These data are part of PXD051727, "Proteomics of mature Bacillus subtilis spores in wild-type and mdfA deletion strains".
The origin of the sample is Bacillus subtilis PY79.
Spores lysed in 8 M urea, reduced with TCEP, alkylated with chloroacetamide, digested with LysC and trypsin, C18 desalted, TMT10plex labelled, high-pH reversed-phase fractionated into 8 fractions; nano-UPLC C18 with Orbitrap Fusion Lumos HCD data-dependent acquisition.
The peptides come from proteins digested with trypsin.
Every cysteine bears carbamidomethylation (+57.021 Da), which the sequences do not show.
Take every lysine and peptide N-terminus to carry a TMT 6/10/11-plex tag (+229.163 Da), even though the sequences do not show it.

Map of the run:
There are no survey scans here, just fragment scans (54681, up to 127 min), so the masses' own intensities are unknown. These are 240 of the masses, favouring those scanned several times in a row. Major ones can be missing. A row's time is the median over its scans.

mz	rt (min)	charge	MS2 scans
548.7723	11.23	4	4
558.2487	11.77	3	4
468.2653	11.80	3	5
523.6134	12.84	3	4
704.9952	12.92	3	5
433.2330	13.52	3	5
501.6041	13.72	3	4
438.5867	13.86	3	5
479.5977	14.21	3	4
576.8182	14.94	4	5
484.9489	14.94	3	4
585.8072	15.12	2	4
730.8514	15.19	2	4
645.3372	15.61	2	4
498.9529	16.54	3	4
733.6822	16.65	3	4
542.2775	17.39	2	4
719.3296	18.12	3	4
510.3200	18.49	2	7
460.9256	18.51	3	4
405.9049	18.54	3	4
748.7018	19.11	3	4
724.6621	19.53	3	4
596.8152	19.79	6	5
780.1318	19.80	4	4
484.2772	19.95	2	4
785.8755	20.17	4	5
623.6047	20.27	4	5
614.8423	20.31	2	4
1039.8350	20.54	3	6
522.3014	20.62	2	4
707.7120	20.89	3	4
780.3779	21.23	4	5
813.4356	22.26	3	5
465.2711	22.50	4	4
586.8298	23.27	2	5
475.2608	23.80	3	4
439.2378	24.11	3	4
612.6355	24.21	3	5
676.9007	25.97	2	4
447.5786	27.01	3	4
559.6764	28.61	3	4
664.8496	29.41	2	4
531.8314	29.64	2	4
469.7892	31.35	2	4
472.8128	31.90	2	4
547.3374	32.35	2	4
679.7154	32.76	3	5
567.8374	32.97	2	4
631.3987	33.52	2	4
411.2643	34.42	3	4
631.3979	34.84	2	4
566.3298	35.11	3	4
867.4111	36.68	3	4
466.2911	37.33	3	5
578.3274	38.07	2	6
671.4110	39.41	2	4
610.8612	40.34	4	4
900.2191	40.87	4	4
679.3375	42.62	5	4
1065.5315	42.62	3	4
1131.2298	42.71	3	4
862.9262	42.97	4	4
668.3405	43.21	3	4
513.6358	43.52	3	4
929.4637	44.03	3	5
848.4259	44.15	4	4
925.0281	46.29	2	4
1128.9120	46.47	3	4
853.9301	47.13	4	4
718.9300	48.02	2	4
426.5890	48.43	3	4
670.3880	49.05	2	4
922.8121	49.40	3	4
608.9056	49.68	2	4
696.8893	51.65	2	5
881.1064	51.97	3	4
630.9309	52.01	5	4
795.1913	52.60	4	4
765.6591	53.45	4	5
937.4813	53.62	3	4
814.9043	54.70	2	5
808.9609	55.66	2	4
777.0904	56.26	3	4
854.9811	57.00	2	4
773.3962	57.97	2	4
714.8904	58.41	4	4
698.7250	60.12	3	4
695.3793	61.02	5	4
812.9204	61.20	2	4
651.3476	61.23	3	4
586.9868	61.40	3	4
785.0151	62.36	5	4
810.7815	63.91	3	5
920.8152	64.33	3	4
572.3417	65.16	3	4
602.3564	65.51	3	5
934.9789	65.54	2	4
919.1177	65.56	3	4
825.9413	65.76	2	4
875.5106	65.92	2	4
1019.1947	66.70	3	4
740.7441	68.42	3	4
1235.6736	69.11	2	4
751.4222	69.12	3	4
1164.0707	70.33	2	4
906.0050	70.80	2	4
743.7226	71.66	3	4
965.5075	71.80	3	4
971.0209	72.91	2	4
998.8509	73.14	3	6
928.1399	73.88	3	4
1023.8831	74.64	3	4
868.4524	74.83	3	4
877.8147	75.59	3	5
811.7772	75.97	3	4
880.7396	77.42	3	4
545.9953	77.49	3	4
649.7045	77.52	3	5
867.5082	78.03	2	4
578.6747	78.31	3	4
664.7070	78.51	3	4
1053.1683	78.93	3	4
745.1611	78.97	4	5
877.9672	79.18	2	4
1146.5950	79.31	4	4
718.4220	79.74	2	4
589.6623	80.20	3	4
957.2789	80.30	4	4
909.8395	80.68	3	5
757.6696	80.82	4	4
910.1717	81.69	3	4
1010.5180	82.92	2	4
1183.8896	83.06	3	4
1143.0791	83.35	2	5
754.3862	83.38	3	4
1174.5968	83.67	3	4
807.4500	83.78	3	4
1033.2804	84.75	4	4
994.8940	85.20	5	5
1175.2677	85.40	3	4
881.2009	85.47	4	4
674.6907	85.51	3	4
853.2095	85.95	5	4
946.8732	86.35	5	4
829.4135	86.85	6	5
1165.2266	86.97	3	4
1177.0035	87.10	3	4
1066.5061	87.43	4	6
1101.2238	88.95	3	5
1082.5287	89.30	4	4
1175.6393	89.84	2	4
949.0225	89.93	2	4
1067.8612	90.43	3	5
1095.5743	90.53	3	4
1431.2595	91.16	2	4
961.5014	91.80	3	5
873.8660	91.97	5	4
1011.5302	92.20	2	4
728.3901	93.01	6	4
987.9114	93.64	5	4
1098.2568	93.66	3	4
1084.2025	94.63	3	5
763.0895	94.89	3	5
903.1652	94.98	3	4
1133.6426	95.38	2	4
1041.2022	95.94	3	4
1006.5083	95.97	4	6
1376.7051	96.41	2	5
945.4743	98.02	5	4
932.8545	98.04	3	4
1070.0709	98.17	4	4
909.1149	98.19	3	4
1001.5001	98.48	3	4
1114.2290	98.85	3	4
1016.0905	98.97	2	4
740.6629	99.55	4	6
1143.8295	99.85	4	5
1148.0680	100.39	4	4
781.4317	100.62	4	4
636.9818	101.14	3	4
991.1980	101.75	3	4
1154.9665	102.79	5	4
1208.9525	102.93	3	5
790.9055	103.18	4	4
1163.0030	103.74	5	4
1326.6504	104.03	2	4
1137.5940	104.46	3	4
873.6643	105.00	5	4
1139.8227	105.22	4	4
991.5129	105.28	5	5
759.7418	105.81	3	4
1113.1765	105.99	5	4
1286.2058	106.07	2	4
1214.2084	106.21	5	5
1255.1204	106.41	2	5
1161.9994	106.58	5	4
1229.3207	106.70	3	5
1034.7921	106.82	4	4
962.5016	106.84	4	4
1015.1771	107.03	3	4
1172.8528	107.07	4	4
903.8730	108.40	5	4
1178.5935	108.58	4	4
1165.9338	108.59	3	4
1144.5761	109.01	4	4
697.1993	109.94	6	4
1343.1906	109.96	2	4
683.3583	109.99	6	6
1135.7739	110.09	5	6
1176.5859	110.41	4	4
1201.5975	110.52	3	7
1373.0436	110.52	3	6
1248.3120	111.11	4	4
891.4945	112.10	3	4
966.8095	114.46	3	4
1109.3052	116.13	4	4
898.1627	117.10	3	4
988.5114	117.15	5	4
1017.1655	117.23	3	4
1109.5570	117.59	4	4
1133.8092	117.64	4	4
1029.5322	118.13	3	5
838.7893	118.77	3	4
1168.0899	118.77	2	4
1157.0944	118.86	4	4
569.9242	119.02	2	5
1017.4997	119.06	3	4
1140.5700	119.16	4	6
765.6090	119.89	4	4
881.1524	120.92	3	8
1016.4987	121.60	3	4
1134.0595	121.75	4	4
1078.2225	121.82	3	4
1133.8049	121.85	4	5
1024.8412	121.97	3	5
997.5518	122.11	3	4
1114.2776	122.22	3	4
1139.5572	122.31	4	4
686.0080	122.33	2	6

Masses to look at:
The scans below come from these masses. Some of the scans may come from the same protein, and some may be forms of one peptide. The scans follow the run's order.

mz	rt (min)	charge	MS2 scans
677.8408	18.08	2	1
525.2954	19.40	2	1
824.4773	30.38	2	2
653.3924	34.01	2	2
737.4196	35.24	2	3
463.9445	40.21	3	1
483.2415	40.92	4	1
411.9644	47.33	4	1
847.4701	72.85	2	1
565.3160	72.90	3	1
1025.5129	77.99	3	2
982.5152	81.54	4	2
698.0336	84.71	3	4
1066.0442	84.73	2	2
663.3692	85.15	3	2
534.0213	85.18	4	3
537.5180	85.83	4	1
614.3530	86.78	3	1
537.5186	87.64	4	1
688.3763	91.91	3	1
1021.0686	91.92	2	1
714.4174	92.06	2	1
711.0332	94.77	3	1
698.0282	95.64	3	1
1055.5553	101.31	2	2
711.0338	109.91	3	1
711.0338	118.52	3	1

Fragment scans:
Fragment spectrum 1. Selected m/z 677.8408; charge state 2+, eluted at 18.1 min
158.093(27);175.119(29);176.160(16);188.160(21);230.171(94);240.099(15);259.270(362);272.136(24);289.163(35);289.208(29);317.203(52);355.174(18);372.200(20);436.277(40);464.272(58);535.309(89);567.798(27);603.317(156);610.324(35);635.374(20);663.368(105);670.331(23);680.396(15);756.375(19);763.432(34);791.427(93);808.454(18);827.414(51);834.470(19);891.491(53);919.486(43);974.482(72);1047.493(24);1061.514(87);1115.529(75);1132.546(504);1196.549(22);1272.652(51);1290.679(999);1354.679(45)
Annotated peaks:
175.119	y1
289.163	y3
317.203	b1
464.272	b2
535.309	b3
663.368	b4
791.427	b5
919.486	b6
158.093	y1-17
272.136	y3-17
372.200	y4-64
756.375	y7-64
827.414	y8-64
974.482	y9-64
289.208	a1
436.277	a2
635.374	a4
763.432	a5
891.491	a6
1354.679	precursor
230.171	whole tag
Proposed sequence: SFAQQQM(+15.99)GGR, 99%
Source protein: Small, acid-soluble spore protein B (sspB, P04832)

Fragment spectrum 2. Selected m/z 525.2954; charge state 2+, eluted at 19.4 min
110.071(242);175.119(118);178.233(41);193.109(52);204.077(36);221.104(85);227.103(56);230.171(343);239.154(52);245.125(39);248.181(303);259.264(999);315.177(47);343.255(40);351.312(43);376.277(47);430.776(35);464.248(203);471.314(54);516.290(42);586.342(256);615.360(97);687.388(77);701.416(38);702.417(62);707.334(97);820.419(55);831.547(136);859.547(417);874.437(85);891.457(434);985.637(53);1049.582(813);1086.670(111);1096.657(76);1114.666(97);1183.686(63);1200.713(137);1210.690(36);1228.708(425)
Annotated peaks:
175.119	y1
464.248	y4
707.334	y7
343.255	b1
471.314	b3
586.342	b4
687.388	b5
245.125	y2-17
516.290	precursor-18^2+
1049.582	precursor
230.171	whole tag
Proposed sequence: LGADTTSR, 80%; other, 20%
Source protein: Small, acid-soluble spore protein B (sspB, P04832) (or a close relative), if the peptide is right

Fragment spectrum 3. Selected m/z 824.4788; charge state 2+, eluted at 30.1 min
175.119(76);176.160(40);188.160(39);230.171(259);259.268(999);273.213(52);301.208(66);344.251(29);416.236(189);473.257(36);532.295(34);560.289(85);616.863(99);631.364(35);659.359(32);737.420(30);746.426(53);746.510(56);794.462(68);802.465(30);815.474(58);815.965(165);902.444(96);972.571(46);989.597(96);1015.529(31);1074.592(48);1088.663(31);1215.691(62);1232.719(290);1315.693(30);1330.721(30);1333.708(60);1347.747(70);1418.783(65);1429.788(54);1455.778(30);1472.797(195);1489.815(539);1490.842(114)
Annotated peaks:
175.119	y1
746.510	y4
989.597	y7
1088.663	y8
1232.719	y10
616.863	y10^2+
1347.747	y11
301.208	b1
416.236	b2
473.257	b3
560.289	b4
659.359	b5
902.444	b8
1015.529	b9
737.420	b11^2+
972.571	y7-17
1215.691	y10-17
1330.721	y11-17
273.213	a1
532.295	a4
631.364	a5
815.474	precursor-18^2+
815.965	precursor-17^2+
230.171	whole tag
Proposed sequence: AN(+0.98)GSVGGEITKR, 99%
Source protein: Small, acid-soluble spore protein B (sspB, P04832) (or a close relative)

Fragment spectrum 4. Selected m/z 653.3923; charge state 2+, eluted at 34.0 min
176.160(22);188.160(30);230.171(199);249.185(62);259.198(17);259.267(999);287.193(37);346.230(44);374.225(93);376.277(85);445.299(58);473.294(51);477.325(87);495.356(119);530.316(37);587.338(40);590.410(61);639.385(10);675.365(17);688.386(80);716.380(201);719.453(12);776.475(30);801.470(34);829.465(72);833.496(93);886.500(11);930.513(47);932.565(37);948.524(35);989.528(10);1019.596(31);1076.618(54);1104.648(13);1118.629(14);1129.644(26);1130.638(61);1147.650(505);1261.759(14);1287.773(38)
Annotated peaks:
376.277	y1
477.325	y2
590.410	y3
719.453	y4
776.475	y5
833.496	y6
932.565	y7
1019.596	y8
287.193	b1
374.225	b2
473.294	b3
530.316	b4
587.338	b5
716.380	b6
829.465	b7
930.513	b8
259.198	a1
346.230	a2
445.299	a3
688.386	a6
801.470	a7
230.171	whole tag
Proposed sequence: GSVGGEITK, 99%
Source protein: Small, acid-soluble spore protein B (sspB, P04832) (or a close relative)

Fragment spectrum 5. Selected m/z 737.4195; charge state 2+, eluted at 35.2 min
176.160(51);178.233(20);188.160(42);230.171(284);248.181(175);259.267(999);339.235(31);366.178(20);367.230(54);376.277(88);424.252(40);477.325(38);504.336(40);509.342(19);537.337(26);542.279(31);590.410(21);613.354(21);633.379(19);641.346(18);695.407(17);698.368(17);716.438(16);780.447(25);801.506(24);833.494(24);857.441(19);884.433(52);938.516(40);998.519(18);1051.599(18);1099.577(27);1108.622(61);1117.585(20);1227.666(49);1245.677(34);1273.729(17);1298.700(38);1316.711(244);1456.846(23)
Annotated peaks:
376.277	y1
477.325	y2
590.410	y3
833.494	y6
542.279	b4
641.346	b5
698.368	b6
884.433	b8
613.354	a5
230.171	whole tag
Proposed sequence: AN(-17.03)GSVGGEITK, 35%; other, 65%
Source protein: Small, acid-soluble spore protein B (sspB, P04832) (or a close relative), if the peptide is right

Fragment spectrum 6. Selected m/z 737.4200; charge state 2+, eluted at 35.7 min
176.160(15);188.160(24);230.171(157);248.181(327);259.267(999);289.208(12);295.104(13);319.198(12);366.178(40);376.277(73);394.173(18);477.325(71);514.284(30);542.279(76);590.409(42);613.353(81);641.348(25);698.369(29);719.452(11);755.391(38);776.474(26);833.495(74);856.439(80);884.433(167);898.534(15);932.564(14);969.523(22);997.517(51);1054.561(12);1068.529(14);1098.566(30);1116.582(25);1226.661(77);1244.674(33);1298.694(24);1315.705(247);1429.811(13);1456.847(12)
Relative to scan 4, this peptide measures about 168.06 Da heavier. Recurring here: scan 4's y1, y2, y3, y4, y5, y6 and y7. Moved by the same mass: that scan's b2 to 542.279 (b4 here), b3 to 641.348 (b5 here), b4 to 698.369 (b6 here), b5 to 755.391 (b7 here), b6 to 884.433 (b8 here).
Annotated peaks:
376.277	y1
477.325	y2
590.409	y3
719.452	y4
776.474	y5
833.495	y6
932.564	y7
542.279	b4
641.348	b5
698.369	b6
755.391	b7
884.433	b8
997.517	b9
1098.566	b10
514.284	a4
613.353	a5
856.439	a8
969.523	a9
230.171	whole tag
Proposed sequence: AN(-17.03)GSVGGEITK, 70%; other, 30%
Source protein: Small, acid-soluble spore protein B (sspB, P04832) (or a close relative), if the peptide is right

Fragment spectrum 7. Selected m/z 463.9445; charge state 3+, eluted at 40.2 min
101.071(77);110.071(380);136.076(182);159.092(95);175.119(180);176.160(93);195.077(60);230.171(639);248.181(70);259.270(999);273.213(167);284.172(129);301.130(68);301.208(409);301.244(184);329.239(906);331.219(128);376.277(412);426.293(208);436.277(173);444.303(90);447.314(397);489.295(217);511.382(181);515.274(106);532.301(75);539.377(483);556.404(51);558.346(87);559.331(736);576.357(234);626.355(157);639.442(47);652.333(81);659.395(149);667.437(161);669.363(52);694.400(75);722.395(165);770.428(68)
Annotated peaks:
376.277	y1
447.314	y2
576.357	y3
329.239	b1
426.293	b2
539.377	b3
667.437	b4
558.346	y3-18
559.331	y3-17
659.395	y4-64
301.244	a1
511.382	a3
639.442	a4
101.071	imm Q
230.171	whole tag
Proposed sequence: VPLQM(+15.99)EAK, 50%; VPIQM(+15.99)EAK, 50%
I/L variants: identical fragment masses.
Source protein: Riboflavin biosynthesis protein RibBA (ribBA, P17620)

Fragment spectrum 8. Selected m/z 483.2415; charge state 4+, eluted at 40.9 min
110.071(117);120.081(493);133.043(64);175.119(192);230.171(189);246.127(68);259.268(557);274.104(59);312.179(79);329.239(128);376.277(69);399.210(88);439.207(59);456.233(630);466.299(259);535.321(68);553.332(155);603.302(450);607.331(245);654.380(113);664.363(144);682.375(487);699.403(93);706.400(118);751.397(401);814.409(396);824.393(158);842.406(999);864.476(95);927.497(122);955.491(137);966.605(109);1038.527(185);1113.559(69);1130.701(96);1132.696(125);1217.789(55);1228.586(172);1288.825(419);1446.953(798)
Annotated peaks:
175.119	y1
312.179	y2
399.210	y3
456.233	y4
603.302	y5
329.239	b1
466.299	b2
553.332	b3
682.375	b4
842.406	b5
955.491	b6
1113.559	b8
1228.586	b9
439.207	y4-17
535.321	b3-18
664.363	b4-18
824.393	b5-18
1038.527	b7-18
654.380	a4
814.409	a5
927.497	a6
274.104	int(TGD)
110.071	imm H
120.081	imm F
133.043	imm C(cam)
230.171	whole tag
Proposed sequence: VHSECLTGDVFGSHR, 99%
Source protein: Riboflavin biosynthesis protein RibBA (ribBA, P17620)

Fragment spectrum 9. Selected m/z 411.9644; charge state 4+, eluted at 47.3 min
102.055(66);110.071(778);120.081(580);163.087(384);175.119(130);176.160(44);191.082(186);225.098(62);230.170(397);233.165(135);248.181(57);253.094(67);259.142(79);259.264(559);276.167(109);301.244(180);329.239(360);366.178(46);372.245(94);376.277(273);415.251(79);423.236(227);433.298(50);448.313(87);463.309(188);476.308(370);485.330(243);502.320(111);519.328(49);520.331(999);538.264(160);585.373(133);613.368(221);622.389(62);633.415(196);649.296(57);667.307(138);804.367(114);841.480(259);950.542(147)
Annotated peaks:
175.119	y1
276.167	y2
423.236	y3
538.264	y4
667.307	y5
804.367	y6
329.239	b1
476.308	b2
613.368	b3
841.480	b5
259.142	y2-17
649.296	y5-18
301.244	a1
448.313	a2
585.373	a3
225.098	int(DH-28)
253.094	int(DH)
366.178	int(HLD)
102.055	imm E
110.071	imm H
120.081	imm F
230.170	whole tag
Proposed sequence: VFHLDHEDFTR, 99%
Source protein: Uncharacterized protein YwfO (ywfO, P39651)

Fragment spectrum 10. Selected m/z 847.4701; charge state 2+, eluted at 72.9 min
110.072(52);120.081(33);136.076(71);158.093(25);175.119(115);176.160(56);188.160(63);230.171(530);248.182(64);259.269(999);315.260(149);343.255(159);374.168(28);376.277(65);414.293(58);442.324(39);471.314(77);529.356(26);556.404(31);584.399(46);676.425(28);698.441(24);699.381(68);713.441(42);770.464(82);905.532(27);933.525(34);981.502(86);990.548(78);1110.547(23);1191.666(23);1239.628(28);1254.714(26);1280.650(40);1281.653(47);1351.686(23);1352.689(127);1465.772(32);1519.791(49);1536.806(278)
Annotated peaks:
175.119	y1
981.502	y9
1110.547	y10
1280.650	y12
1351.686	y13
343.255	b1
414.293	b2
471.314	b3
584.399	b4
713.441	b5
770.464	b6
933.525	b7
990.548	b8
158.093	y1-17
374.168	y3-17
315.260	a1
556.404	a4
905.532	a7
136.076	imm Y
230.171	whole tag
1281.653	y12 isotope
Proposed sequence: IAGLEGYGLSISER, 99%
Source protein: Riboflavin biosynthesis protein RibBA (ribBA, P17620)

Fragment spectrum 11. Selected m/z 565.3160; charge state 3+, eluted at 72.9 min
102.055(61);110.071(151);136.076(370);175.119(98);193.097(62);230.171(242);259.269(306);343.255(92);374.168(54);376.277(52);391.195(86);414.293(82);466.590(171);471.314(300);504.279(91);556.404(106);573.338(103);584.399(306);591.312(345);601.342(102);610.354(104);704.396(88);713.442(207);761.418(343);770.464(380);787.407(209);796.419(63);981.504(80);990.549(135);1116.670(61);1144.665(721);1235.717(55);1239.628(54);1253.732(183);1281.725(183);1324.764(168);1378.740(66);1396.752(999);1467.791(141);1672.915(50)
Same neutral mass as scan 10, in a different charge state and at about the same time. The peaks in common include scan 10's b2, b3, b4, b5, b6, b8, y1 and y9.
Annotated peaks:
175.119	y1
391.195	y3
504.279	y4
591.312	y5
704.396	y6
761.418	y7
981.504	y9
343.255	b1
414.293	b2
471.314	b3
584.399	b4
713.442	b5
770.464	b6
990.549	b8
374.168	y3-17
556.404	a4
102.055	imm E
136.076	imm Y
230.171	whole tag
Proposed sequence: IAGLEGYGLSISER, 99%
Source protein: Riboflavin biosynthesis protein RibBA (ribBA, P17620)

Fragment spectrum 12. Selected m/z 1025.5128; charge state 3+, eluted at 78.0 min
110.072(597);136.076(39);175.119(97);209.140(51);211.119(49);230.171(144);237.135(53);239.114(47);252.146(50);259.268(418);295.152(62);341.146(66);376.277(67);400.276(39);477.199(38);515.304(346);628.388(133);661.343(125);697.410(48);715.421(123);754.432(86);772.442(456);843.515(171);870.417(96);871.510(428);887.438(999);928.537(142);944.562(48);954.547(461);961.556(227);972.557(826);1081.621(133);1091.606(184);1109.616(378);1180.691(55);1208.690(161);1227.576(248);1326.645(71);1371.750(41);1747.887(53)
Annotated peaks: no ion series assigned
Proposed sequence: none found
Several fragments fit a peptide of similar m/z: GLDISGVTHVYNFDVPQDPESYVHR (3+, m/z 1025.18): y1 175.119, b2 400.276, b3 515.304, b4 628.388, y5 661.343, b5 715.421, b6 772.442, b7 871.510, y7 887.438, b8 972.557, b9 1109.616, b10 1208.690, y10 1227.576, y11 1326.645, b11 1371.750, b14 1747.887

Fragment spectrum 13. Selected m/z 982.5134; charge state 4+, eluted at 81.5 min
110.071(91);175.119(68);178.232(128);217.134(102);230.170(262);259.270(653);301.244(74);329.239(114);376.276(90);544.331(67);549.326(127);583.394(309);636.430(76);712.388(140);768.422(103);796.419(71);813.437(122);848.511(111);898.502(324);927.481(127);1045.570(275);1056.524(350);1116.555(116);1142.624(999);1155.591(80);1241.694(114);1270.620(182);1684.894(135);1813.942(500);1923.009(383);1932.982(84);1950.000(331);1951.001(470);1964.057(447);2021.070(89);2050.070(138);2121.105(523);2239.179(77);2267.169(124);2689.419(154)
Annotated peaks:
175.119	y1
583.394	y5
898.502	y8
1045.570	y9
1142.624	y10
1241.694	y11
329.239	b1
549.326	b3
712.388	b4
813.437	b5
927.481	b6
1056.524	b7
1155.591	b8
1270.620	b9
1684.894	b11
1813.942	b12
1951.001	b13
2050.070	b14
2121.105	b15
1932.982	b13-18
301.244	a1
1923.009	a13
544.331	int(GKE)
110.071	imm H
230.170	whole tag
Proposed sequence: VYGYTNEVDGKEHVAFVM(+15.99)GDVPFGEEPVLVR, 90%
Source protein: Riboflavin biosynthesis protein RibBA (ribBA, P17620)

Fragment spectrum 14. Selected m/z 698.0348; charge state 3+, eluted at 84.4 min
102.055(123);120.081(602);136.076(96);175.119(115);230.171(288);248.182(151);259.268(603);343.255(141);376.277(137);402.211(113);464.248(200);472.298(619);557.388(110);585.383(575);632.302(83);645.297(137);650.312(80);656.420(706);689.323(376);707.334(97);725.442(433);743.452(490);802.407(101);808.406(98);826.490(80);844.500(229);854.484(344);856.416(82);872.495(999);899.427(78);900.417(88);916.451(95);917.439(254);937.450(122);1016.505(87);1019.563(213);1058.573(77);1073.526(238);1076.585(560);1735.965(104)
Annotated peaks:
175.119	y1
464.248	y4
650.312	y6
707.334	y7
917.439	y9
1016.505	y10
1073.526	y11
343.255	b1
472.298	b2
585.383	b3
656.420	b4
743.452	b5
872.495	b6
1019.563	b7
1076.585	b8
632.302	y6-18
689.323	y7-18
802.407	y8-18
899.427	y9-18
900.417	y9-17
725.442	b5-18
854.484	b6-18
1058.573	b8-18
557.388	a3
844.500	a6
102.055	imm E
120.081	imm F
230.171	whole tag
Proposed sequence: LEIASEFGVN(-17.03)LGADTTSR, 75%; other, 25%
Source protein: Small, acid-soluble spore protein B (sspB, P04832) (or a close relative), if the peptide is right

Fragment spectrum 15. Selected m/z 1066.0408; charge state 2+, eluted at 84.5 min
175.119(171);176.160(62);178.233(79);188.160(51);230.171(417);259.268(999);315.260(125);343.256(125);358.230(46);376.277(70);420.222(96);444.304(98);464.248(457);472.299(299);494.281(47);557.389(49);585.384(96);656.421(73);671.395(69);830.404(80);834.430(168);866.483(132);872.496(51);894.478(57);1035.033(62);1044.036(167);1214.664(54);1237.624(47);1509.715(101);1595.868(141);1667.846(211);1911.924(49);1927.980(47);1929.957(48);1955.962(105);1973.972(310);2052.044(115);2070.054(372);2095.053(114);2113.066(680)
Annotated peaks:
175.119	y1
464.248	y4
1237.624	y12
830.404	y16^2+
343.256	b1
472.299	b2
585.384	b3
656.421	b4
894.478	b6
1667.846	b14
315.260	a1
444.304	a2
557.389	a3
866.483	a6
230.171	whole tag
Proposed sequence: LEIASEFGVNLGADTTSR plus a sodium ion in place of a proton (+21.982 Da), site not determined, 40%; other, 60%
Source protein: Small, acid-soluble spore protein B (sspB, P04832) (or a close relative), if the peptide is right

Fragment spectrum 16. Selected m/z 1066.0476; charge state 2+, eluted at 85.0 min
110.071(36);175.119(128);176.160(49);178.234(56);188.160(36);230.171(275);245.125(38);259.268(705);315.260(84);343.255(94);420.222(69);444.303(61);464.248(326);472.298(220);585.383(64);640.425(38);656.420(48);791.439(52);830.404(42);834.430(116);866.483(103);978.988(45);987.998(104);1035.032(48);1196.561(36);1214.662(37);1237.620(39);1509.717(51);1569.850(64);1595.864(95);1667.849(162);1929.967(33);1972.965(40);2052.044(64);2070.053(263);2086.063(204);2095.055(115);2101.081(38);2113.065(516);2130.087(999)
Annotated peaks:
175.119	y1
464.248	y4
1237.620	y12
830.404	y16^2+
343.255	b1
472.298	b2
585.383	b3
656.420	b4
1667.849	b14
245.125	y2-17
315.260	a1
444.303	a2
230.171	whole tag
Proposed sequence: LEIASEFGVNLGADTTSR with a sodium ion in place of a proton (+21.982 Da) (unlocalised), 40%; other, 60%
Source protein: Small, acid-soluble spore protein B (sspB, P04832) (or a close relative), if the peptide is right

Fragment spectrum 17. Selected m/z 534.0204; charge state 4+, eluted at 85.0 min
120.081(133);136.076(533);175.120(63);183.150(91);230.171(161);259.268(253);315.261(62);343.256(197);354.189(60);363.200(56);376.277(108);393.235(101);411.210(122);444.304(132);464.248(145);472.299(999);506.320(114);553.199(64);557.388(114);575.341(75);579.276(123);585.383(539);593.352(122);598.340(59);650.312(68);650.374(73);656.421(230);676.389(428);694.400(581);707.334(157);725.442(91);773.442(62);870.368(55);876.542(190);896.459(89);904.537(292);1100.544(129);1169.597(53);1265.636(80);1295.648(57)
Annotated peaks:
175.120	y1
363.200	y3
464.248	y4
579.276	y5
650.312	y6
707.334	y7
343.256	b1
472.299	b2
585.383	b3
656.421	b4
896.459	b6
1100.544	b8
725.442	b5-18
1295.648	b10-18
315.261	a1
444.304	a2
557.388	a3
120.081	imm F
230.171	whole tag
Proposed sequence: LEIASEFGVNLGADTTSR with an aluminium ion in place of three protons (+23.958 Da); the site is not settled, 90%
Source protein: Small, acid-soluble spore protein B (sspB, P04832) (or a close relative)

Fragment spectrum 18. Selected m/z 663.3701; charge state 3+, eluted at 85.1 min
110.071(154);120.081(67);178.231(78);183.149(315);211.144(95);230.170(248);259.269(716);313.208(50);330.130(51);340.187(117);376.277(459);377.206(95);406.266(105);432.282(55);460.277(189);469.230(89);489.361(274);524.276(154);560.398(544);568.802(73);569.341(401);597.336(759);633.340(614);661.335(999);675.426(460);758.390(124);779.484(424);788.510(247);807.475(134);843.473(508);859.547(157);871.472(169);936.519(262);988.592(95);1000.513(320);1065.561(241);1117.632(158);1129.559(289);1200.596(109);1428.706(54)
Annotated peaks:
376.277	y1
489.361	y2
560.398	y3
675.426	y4
788.510	y5
859.547	y6
988.592	y7
1117.632	y8
377.206	b1
524.276	b2
661.335	b3
758.390	b4
871.472	b5
1000.513	b6
1129.559	b7
1200.596	b8
1428.706	b10
460.277	b2-64
597.336	b3-64
807.475	b5-64
936.519	b6-64
1065.561	b7-64
633.340	a3
843.473	a5
183.149	int(PI-28)
211.144	int(PI)
330.130	int(EEA)
340.187	int(PIE)
469.230	int(PIEE)
110.071	imm H
120.081	imm F
230.170	whole tag
Proposed sequence: M(+15.99)FHPIEEALDALK, 99%
Source protein: Riboflavin biosynthesis protein RibBA (ribBA, P17620)

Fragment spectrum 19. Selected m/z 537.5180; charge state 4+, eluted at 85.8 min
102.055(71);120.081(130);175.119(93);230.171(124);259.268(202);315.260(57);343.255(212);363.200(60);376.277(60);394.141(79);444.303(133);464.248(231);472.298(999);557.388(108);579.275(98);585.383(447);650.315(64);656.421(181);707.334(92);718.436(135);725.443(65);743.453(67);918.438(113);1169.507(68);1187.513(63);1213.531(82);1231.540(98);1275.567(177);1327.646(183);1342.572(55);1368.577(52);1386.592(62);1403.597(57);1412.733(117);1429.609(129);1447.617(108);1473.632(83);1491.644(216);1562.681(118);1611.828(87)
Relative to scan 17, the neutral mass is about 13.99 Da heavier. Recurring here: scan 17's b3, b4, y1, y3, y4, y5, y6 and y7.
Annotated peaks:
175.119	y1
363.200	y3
464.248	y4
579.275	y5
650.315	y6
707.334	y7
1491.644	y14
1562.681	y15
343.255	b1
472.298	b2
585.383	b3
656.421	b4
743.453	b5
1327.646	b10
1386.592	y13-18
1473.632	y14-18
725.443	b5-18
315.260	a1
444.303	a2
557.388	a3
102.055	imm E
120.081	imm F
230.171	whole tag
Proposed sequence: LEIASEFGVNLGADTTSR, carrying a calcium ion in place of two protons (+37.947 Da) at an undetermined site, 90%
Source protein: Small, acid-soluble spore protein B (sspB, P04832) (or a close relative)

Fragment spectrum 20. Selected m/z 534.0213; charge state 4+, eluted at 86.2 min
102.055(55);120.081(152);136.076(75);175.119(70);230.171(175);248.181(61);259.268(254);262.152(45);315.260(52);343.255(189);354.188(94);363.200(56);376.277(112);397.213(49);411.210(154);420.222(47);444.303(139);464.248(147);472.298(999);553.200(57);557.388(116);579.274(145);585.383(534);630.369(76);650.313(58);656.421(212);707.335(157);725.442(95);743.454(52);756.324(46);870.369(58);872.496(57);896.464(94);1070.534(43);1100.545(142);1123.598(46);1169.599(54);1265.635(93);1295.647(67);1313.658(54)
Same precursor as scan 17. Shared peaks include scan 17's b4, b8, y1, y3, y4, y5, y6 and y7.
Annotated peaks:
175.119	y1
262.152	y2
363.200	y3
464.248	y4
579.274	y5
650.313	y6
707.335	y7
343.255	b1
472.298	b2
585.383	b3
656.421	b4
743.454	b5
1100.545	b8
1313.658	b10
725.442	b5-18
1295.647	b10-18
315.260	a1
444.303	a2
557.388	a3
102.055	imm E
120.081	imm F
230.171	whole tag
Proposed sequence: LEIASEFGVNLGADTTSR and an aluminium ion in place of three protons (+23.958 Da), position not fixed by the fragments, 90%
Source protein: Small, acid-soluble spore protein B (sspB, P04832) (or a close relative)

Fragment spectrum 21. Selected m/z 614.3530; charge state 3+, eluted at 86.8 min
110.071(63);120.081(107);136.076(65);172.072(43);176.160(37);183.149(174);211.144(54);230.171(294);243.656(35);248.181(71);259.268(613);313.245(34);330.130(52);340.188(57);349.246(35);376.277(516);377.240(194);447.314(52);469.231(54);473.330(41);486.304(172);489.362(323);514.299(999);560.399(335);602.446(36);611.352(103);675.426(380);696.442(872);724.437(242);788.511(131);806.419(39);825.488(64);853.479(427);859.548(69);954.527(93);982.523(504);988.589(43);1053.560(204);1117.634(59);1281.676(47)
Against scan 18, this peptide measures about 147.05 Da lighter. The peaks in common include that scan's y1, y2, y3, y4, y5, y6, y7 and y8. Shifted by that mass: that scan's b4 to 611.352 (b3 here), b5 to 724.437 (b4 here), b6 to 853.479 (b5 here), b7 to 982.523 (b6 here), b8 to 1053.560 (b7 here).
Annotated peaks:
376.277	y1
489.362	y2
560.399	y3
675.426	y4
788.511	y5
859.548	y6
988.589	y7
1117.634	y8
377.240	b1
514.299	b2
611.352	b3
724.437	b4
853.479	b5
982.523	b6
1053.560	b7
1281.676	b9
349.246	a1
486.304	a2
696.442	a4
825.488	a5
954.527	a6
183.149	int(PI-28)
211.144	int(PI)
330.130	int(EEA)
340.188	int(PIE)
469.231	int(PIEE)
110.071	imm H
120.081	imm F
230.171	whole tag
Proposed sequence: FHPIEEALDALK, 90%
Source protein: Riboflavin biosynthesis protein RibBA (ribBA, P17620)

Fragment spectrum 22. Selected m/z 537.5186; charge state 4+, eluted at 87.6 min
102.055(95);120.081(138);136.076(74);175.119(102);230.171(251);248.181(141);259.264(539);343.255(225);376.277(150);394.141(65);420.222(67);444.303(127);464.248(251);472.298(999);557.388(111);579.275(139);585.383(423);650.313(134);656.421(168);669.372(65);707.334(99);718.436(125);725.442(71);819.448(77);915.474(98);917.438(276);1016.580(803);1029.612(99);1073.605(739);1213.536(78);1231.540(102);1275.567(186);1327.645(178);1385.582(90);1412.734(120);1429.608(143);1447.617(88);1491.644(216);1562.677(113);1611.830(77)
The same precursor as scan 19, but 2 min later. Recurring here: scan 19's b10, y1, y4, y5, y6, y7, y14 and y15.
Annotated peaks:
175.119	y1
464.248	y4
579.275	y5
650.313	y6
707.334	y7
1491.644	y14
1562.677	y15
343.255	b1
472.298	b2
585.383	b3
656.421	b4
1327.645	b10
917.438	y9-17
725.442	b5-18
444.303	a2
557.388	a3
102.055	imm E
120.081	imm F
230.171	whole tag
Proposed sequence: LEIASEFGVNLGADTTSR + a calcium ion in place of two protons (+37.947 Da) (site open), 90%
Source protein: Small, acid-soluble spore protein B (sspB, P04832) (or a close relative)

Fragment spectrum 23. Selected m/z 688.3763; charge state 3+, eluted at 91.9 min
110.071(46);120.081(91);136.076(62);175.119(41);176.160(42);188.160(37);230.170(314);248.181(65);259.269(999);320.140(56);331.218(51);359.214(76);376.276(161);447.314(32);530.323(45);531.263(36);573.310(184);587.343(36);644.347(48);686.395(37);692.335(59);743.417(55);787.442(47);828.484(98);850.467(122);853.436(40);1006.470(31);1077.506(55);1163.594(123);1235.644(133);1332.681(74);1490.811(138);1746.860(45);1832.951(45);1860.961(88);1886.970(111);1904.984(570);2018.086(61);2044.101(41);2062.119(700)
Annotated peaks:
376.276	y1
828.484	y5
1163.594	y8
1490.811	y11
359.214	b1
573.310	b3
686.395	b4
787.442	b5
1235.644	b9
331.218	a1
120.081	imm F
230.170	whole tag
Proposed sequence: EVDITLPTDFGTFK, carrying a sodium ion in place of a proton (+21.982 Da) at an undetermined site, 90%
Source protein: Riboflavin biosynthesis protein RibBA (ribBA, P17620)

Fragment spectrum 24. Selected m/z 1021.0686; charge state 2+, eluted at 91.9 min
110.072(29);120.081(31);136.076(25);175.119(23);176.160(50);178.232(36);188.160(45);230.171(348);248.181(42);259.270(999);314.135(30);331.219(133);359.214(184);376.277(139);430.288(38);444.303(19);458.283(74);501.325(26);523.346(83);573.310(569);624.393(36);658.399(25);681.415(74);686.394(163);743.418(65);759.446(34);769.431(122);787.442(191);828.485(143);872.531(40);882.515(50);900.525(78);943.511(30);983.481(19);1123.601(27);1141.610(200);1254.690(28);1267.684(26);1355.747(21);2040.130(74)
Relative to scan 23, the neutral mass is about 21.98 Da lighter. Shared peaks include scan 23's b1, b3, b4, b5, y1 and y5. Shifted by that mass: scan 23's y8 to 1141.610.
Annotated peaks:
376.277	y1
523.346	y2
624.393	y3
681.415	y4
828.485	y5
943.511	y6
1141.610	y8
1254.690	y9
1355.747	y10
359.214	b1
458.283	b2
573.310	b3
686.394	b4
787.442	b5
900.525	b6
1123.601	y8-18
769.431	b5-18
882.515	b6-18
331.219	a1
430.288	a2
658.399	a4
759.446	a5
872.531	a6
314.135	int(PTD)
120.081	imm F
230.171	whole tag
Proposed sequence: EVDITLPTDFGTFK, 99%
Source protein: Riboflavin biosynthesis protein RibBA (ribBA, P17620)

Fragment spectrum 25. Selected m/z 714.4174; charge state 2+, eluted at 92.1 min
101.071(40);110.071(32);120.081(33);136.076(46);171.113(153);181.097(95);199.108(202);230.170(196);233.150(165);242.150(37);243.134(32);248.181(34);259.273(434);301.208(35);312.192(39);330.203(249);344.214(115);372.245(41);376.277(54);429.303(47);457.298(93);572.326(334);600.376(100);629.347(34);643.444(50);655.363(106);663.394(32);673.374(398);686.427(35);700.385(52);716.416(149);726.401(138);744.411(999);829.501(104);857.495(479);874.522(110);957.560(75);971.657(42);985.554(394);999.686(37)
Annotated peaks:
233.150	y2
330.203	y3
344.214	b1
457.298	b2
572.326	b3
673.374	b4
744.411	b5
857.495	b6
985.554	b7
312.192	y3-18
655.363	b4-18
726.401	b5-18
429.303	a2
716.416	a5
829.501	a6
957.560	a7
171.113	int(PT-28)
181.097	int(PT-18)
199.108	int(PT)
242.150	int(IQ)
101.071	imm Q
230.170	whole tag
Proposed sequence: NIDTAIQLPTL, 99%
Source protein: Spore coat protein F-like protein YraD (yraD, O06010)

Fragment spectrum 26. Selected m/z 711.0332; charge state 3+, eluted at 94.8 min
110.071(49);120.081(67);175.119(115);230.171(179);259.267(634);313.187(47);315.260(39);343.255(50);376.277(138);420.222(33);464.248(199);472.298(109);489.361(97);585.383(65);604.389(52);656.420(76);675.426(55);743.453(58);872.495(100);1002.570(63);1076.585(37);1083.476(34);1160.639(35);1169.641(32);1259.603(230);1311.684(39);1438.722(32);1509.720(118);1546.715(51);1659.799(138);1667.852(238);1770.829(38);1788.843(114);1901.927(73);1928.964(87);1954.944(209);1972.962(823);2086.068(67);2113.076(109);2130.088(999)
Annotated peaks: no ion series assigned
Proposed sequence: not identified

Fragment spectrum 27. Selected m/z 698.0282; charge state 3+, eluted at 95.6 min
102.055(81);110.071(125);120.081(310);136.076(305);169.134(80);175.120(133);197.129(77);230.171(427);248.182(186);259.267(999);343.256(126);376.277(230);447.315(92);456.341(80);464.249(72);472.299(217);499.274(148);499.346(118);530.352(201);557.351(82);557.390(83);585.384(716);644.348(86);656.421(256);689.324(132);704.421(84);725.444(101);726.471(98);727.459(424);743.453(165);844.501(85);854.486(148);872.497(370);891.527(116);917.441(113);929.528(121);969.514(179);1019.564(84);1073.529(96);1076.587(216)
Against scan 17, this peptide measures about 40.99 Da lighter. Recurring here: that scan's b1, b2, b3, b4, y1 and y4.
Annotated peaks:
175.120	y1
464.249	y4
917.441	y9
1073.529	y11
343.256	b1
472.299	b2
585.384	b3
656.421	b4
743.453	b5
872.497	b6
1019.564	b7
1076.587	b8
689.324	y7-18
725.444	b5-18
854.486	b6-18
557.390	a3
844.501	a6
102.055	imm E
120.081	imm F
230.171	whole tag
Proposed sequence: LEIASEFGVN(-17.03)LGADTTSR, 70%; other, 30%
Source protein: Small, acid-soluble spore protein B (sspB, P04832) (or a close relative), if the peptide is right

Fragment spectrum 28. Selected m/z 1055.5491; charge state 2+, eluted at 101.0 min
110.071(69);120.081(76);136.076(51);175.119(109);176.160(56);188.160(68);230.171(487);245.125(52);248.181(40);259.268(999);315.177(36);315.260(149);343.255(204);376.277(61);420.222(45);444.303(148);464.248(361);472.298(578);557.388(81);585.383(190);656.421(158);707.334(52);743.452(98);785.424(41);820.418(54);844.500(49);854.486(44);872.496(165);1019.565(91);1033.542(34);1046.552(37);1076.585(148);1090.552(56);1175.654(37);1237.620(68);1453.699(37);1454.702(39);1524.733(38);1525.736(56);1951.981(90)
Annotated peaks:
175.119	y1
464.248	y4
707.334	y7
820.418	y8
1090.552	y11
1237.620	y12
1453.699	y14
1524.733	y15
343.255	b1
472.298	b2
585.383	b3
656.421	b4
743.452	b5
872.496	b6
1019.565	b7
1076.585	b8
1175.654	b9
245.125	y2-17
854.486	b6-18
315.260	a1
444.303	a2
557.388	a3
844.500	a6
1046.552	precursor-17^2+
120.081	imm F
230.171	whole tag
1454.702	y14 isotope
1525.736	y15 isotope
Proposed sequence: LEIASEFGVNLGADTTSR isolated at M+1, 90%
Source protein: Small, acid-soluble spore protein B (sspB, P04832) (or a close relative)

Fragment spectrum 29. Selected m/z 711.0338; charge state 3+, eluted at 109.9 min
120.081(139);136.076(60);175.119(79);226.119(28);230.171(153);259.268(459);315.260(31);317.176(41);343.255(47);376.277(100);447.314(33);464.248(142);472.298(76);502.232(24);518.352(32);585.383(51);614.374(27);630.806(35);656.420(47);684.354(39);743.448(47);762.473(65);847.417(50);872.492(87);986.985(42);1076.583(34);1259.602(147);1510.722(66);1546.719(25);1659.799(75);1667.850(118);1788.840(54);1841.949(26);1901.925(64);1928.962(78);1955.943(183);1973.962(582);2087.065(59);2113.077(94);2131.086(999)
Relative to scan 17, the neutral mass is about 1.97 Da lighter. The peaks in common include that scan's b1, b2, b3, b4, y1 and y4.
Annotated peaks:
175.119	y1
464.248	y4
1259.602	y12
1546.719	y15
1659.799	y16
1788.840	y17
343.255	b1
472.298	b2
585.383	b3
656.420	b4
743.448	b5
872.492	b6
1076.583	b8
1667.850	b14
315.260	a1
2131.086	precursor
120.081	imm F
230.171	whole tag
Proposed sequence: LEIASEFGVNLGADTTSR and a sodium ion in place of a proton (+21.982 Da), position not fixed by the fragments, 90%
Source protein: Small, acid-soluble spore protein B (sspB, P04832) (or a close relative)

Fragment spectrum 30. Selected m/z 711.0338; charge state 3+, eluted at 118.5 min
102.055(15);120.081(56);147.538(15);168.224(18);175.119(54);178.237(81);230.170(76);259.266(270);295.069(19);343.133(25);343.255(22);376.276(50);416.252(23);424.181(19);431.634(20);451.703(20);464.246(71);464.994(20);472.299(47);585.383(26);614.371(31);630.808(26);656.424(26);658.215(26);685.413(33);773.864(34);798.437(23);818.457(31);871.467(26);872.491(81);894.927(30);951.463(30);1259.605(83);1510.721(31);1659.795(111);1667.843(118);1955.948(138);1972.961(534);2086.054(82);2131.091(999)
Annotated peaks:
175.119	y1
464.246	y4
1259.605	y12
773.864	y15^2+
1659.795	y16
894.927	y17^2+
343.255	b1
472.299	b2
585.383	b3
656.424	b4
872.491	b6
1667.843	b14
2131.091	precursor
102.055	imm E
120.081	imm F
230.170	whole tag
Proposed sequence: LEIASEFGVNLGADTTSR with a sodium ion in place of a proton (+21.982 Da) (unlocalised), 40%; other, 60%
Source protein: Small, acid-soluble spore protein B (sspB, P04832) (or a close relative), if the peptide is right

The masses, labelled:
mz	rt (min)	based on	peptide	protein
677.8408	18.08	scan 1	SFAQQQM(+15.99)GGR	sspB
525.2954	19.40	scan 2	LGADTTSR (uncertain)	sspB (or a close relative), if the peptide is right
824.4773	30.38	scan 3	AN(+0.98)GSVGGEITKR	sspB (or a close relative)
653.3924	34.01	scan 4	GSVGGEITK	sspB (or a close relative)
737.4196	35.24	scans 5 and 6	AN(-17.03)GSVGGEITK (uncertain)	sspB (or a close relative), if the peptide is right
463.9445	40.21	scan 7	VPLQM(+15.99)EAK (I or L uncertain)	ribBA
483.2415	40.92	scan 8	VHSECLTGDVFGSHR	ribBA
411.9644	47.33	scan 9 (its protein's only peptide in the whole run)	VFHLDHEDFTR	ywfO (rests on one peptide)
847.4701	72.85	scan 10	IAGLEGYGLSISER	ribBA
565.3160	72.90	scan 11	IAGLEGYGLSISER	ribBA
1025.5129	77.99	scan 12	unknown	-
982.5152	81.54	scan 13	VYGYTNEVDGKEHVAFVM(+15.99)GDVPFGEEPVLVR	ribBA
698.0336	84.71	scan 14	LEIASEFGVN(-17.03)LGADTTSR (uncertain)	sspB (or a close relative), if the peptide is right
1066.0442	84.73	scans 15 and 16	LEIASEFGVNLGADTTSR with a sodium ion in place of a proton (+21.982 Da); the site is not settled (only a guess)	sspB (or a close relative), if the peptide is right
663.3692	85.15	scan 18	M(+15.99)FHPIEEALDALK	ribBA
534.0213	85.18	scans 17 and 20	LEIASEFGVNLGADTTSR with an aluminium ion in place of three protons (+23.958 Da) (unlocalised)	sspB (or a close relative)
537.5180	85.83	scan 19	LEIASEFGVNLGADTTSR + a calcium ion in place of two protons (+37.947 Da) (site open)	sspB (or a close relative)
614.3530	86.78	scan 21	FHPIEEALDALK	ribBA
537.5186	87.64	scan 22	LEIASEFGVNLGADTTSR with a calcium ion in place of two protons (+37.947 Da) (unlocalised)	sspB (or a close relative)
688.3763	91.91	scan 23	EVDITLPTDFGTFK and a sodium ion in place of a proton (+21.982 Da), position not fixed by the fragments	ribBA
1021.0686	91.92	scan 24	EVDITLPTDFGTFK	ribBA
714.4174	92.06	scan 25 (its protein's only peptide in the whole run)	NIDTAIQLPTL	yraD (rests on one peptide)
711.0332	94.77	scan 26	unknown	-
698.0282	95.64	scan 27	LEIASEFGVN(-17.03)LGADTTSR (uncertain)	sspB (or a close relative), if the peptide is right
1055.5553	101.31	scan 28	LEIASEFGVNLGADTTSR isolated at M+1	sspB (or a close relative)
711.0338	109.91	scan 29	LEIASEFGVNLGADTTSR with a sodium ion in place of a proton (+21.982 Da); the site is not settled	sspB (or a close relative)
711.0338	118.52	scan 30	LEIASEFGVNLGADTTSR + a sodium ion in place of a proton (+21.982 Da) (site open) (only a guess)	sspB (or a close relative), if the peptide is right

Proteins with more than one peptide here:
- Scans 1, 3, 4, 17, 19, 20, 22, 28 and 29: 4 peptides of Small, acid-soluble spore protein B (sspB, P04832). These scans cover residues 24-53 and 56-65 of its 67 residues. 3 of the peptides could also come from a close relative. Scans 2, 5, 6, 14, 15, 16, 27 and 30 may belong here too.
- Scans 7, 8, 10, 11, 13, 18, 21, 23 and 24: 7 peptides of Riboflavin biosynthesis protein RibBA (ribBA, P17620). These scans cover residues 1-13, 207-266 and 357-378 of its 398 residues.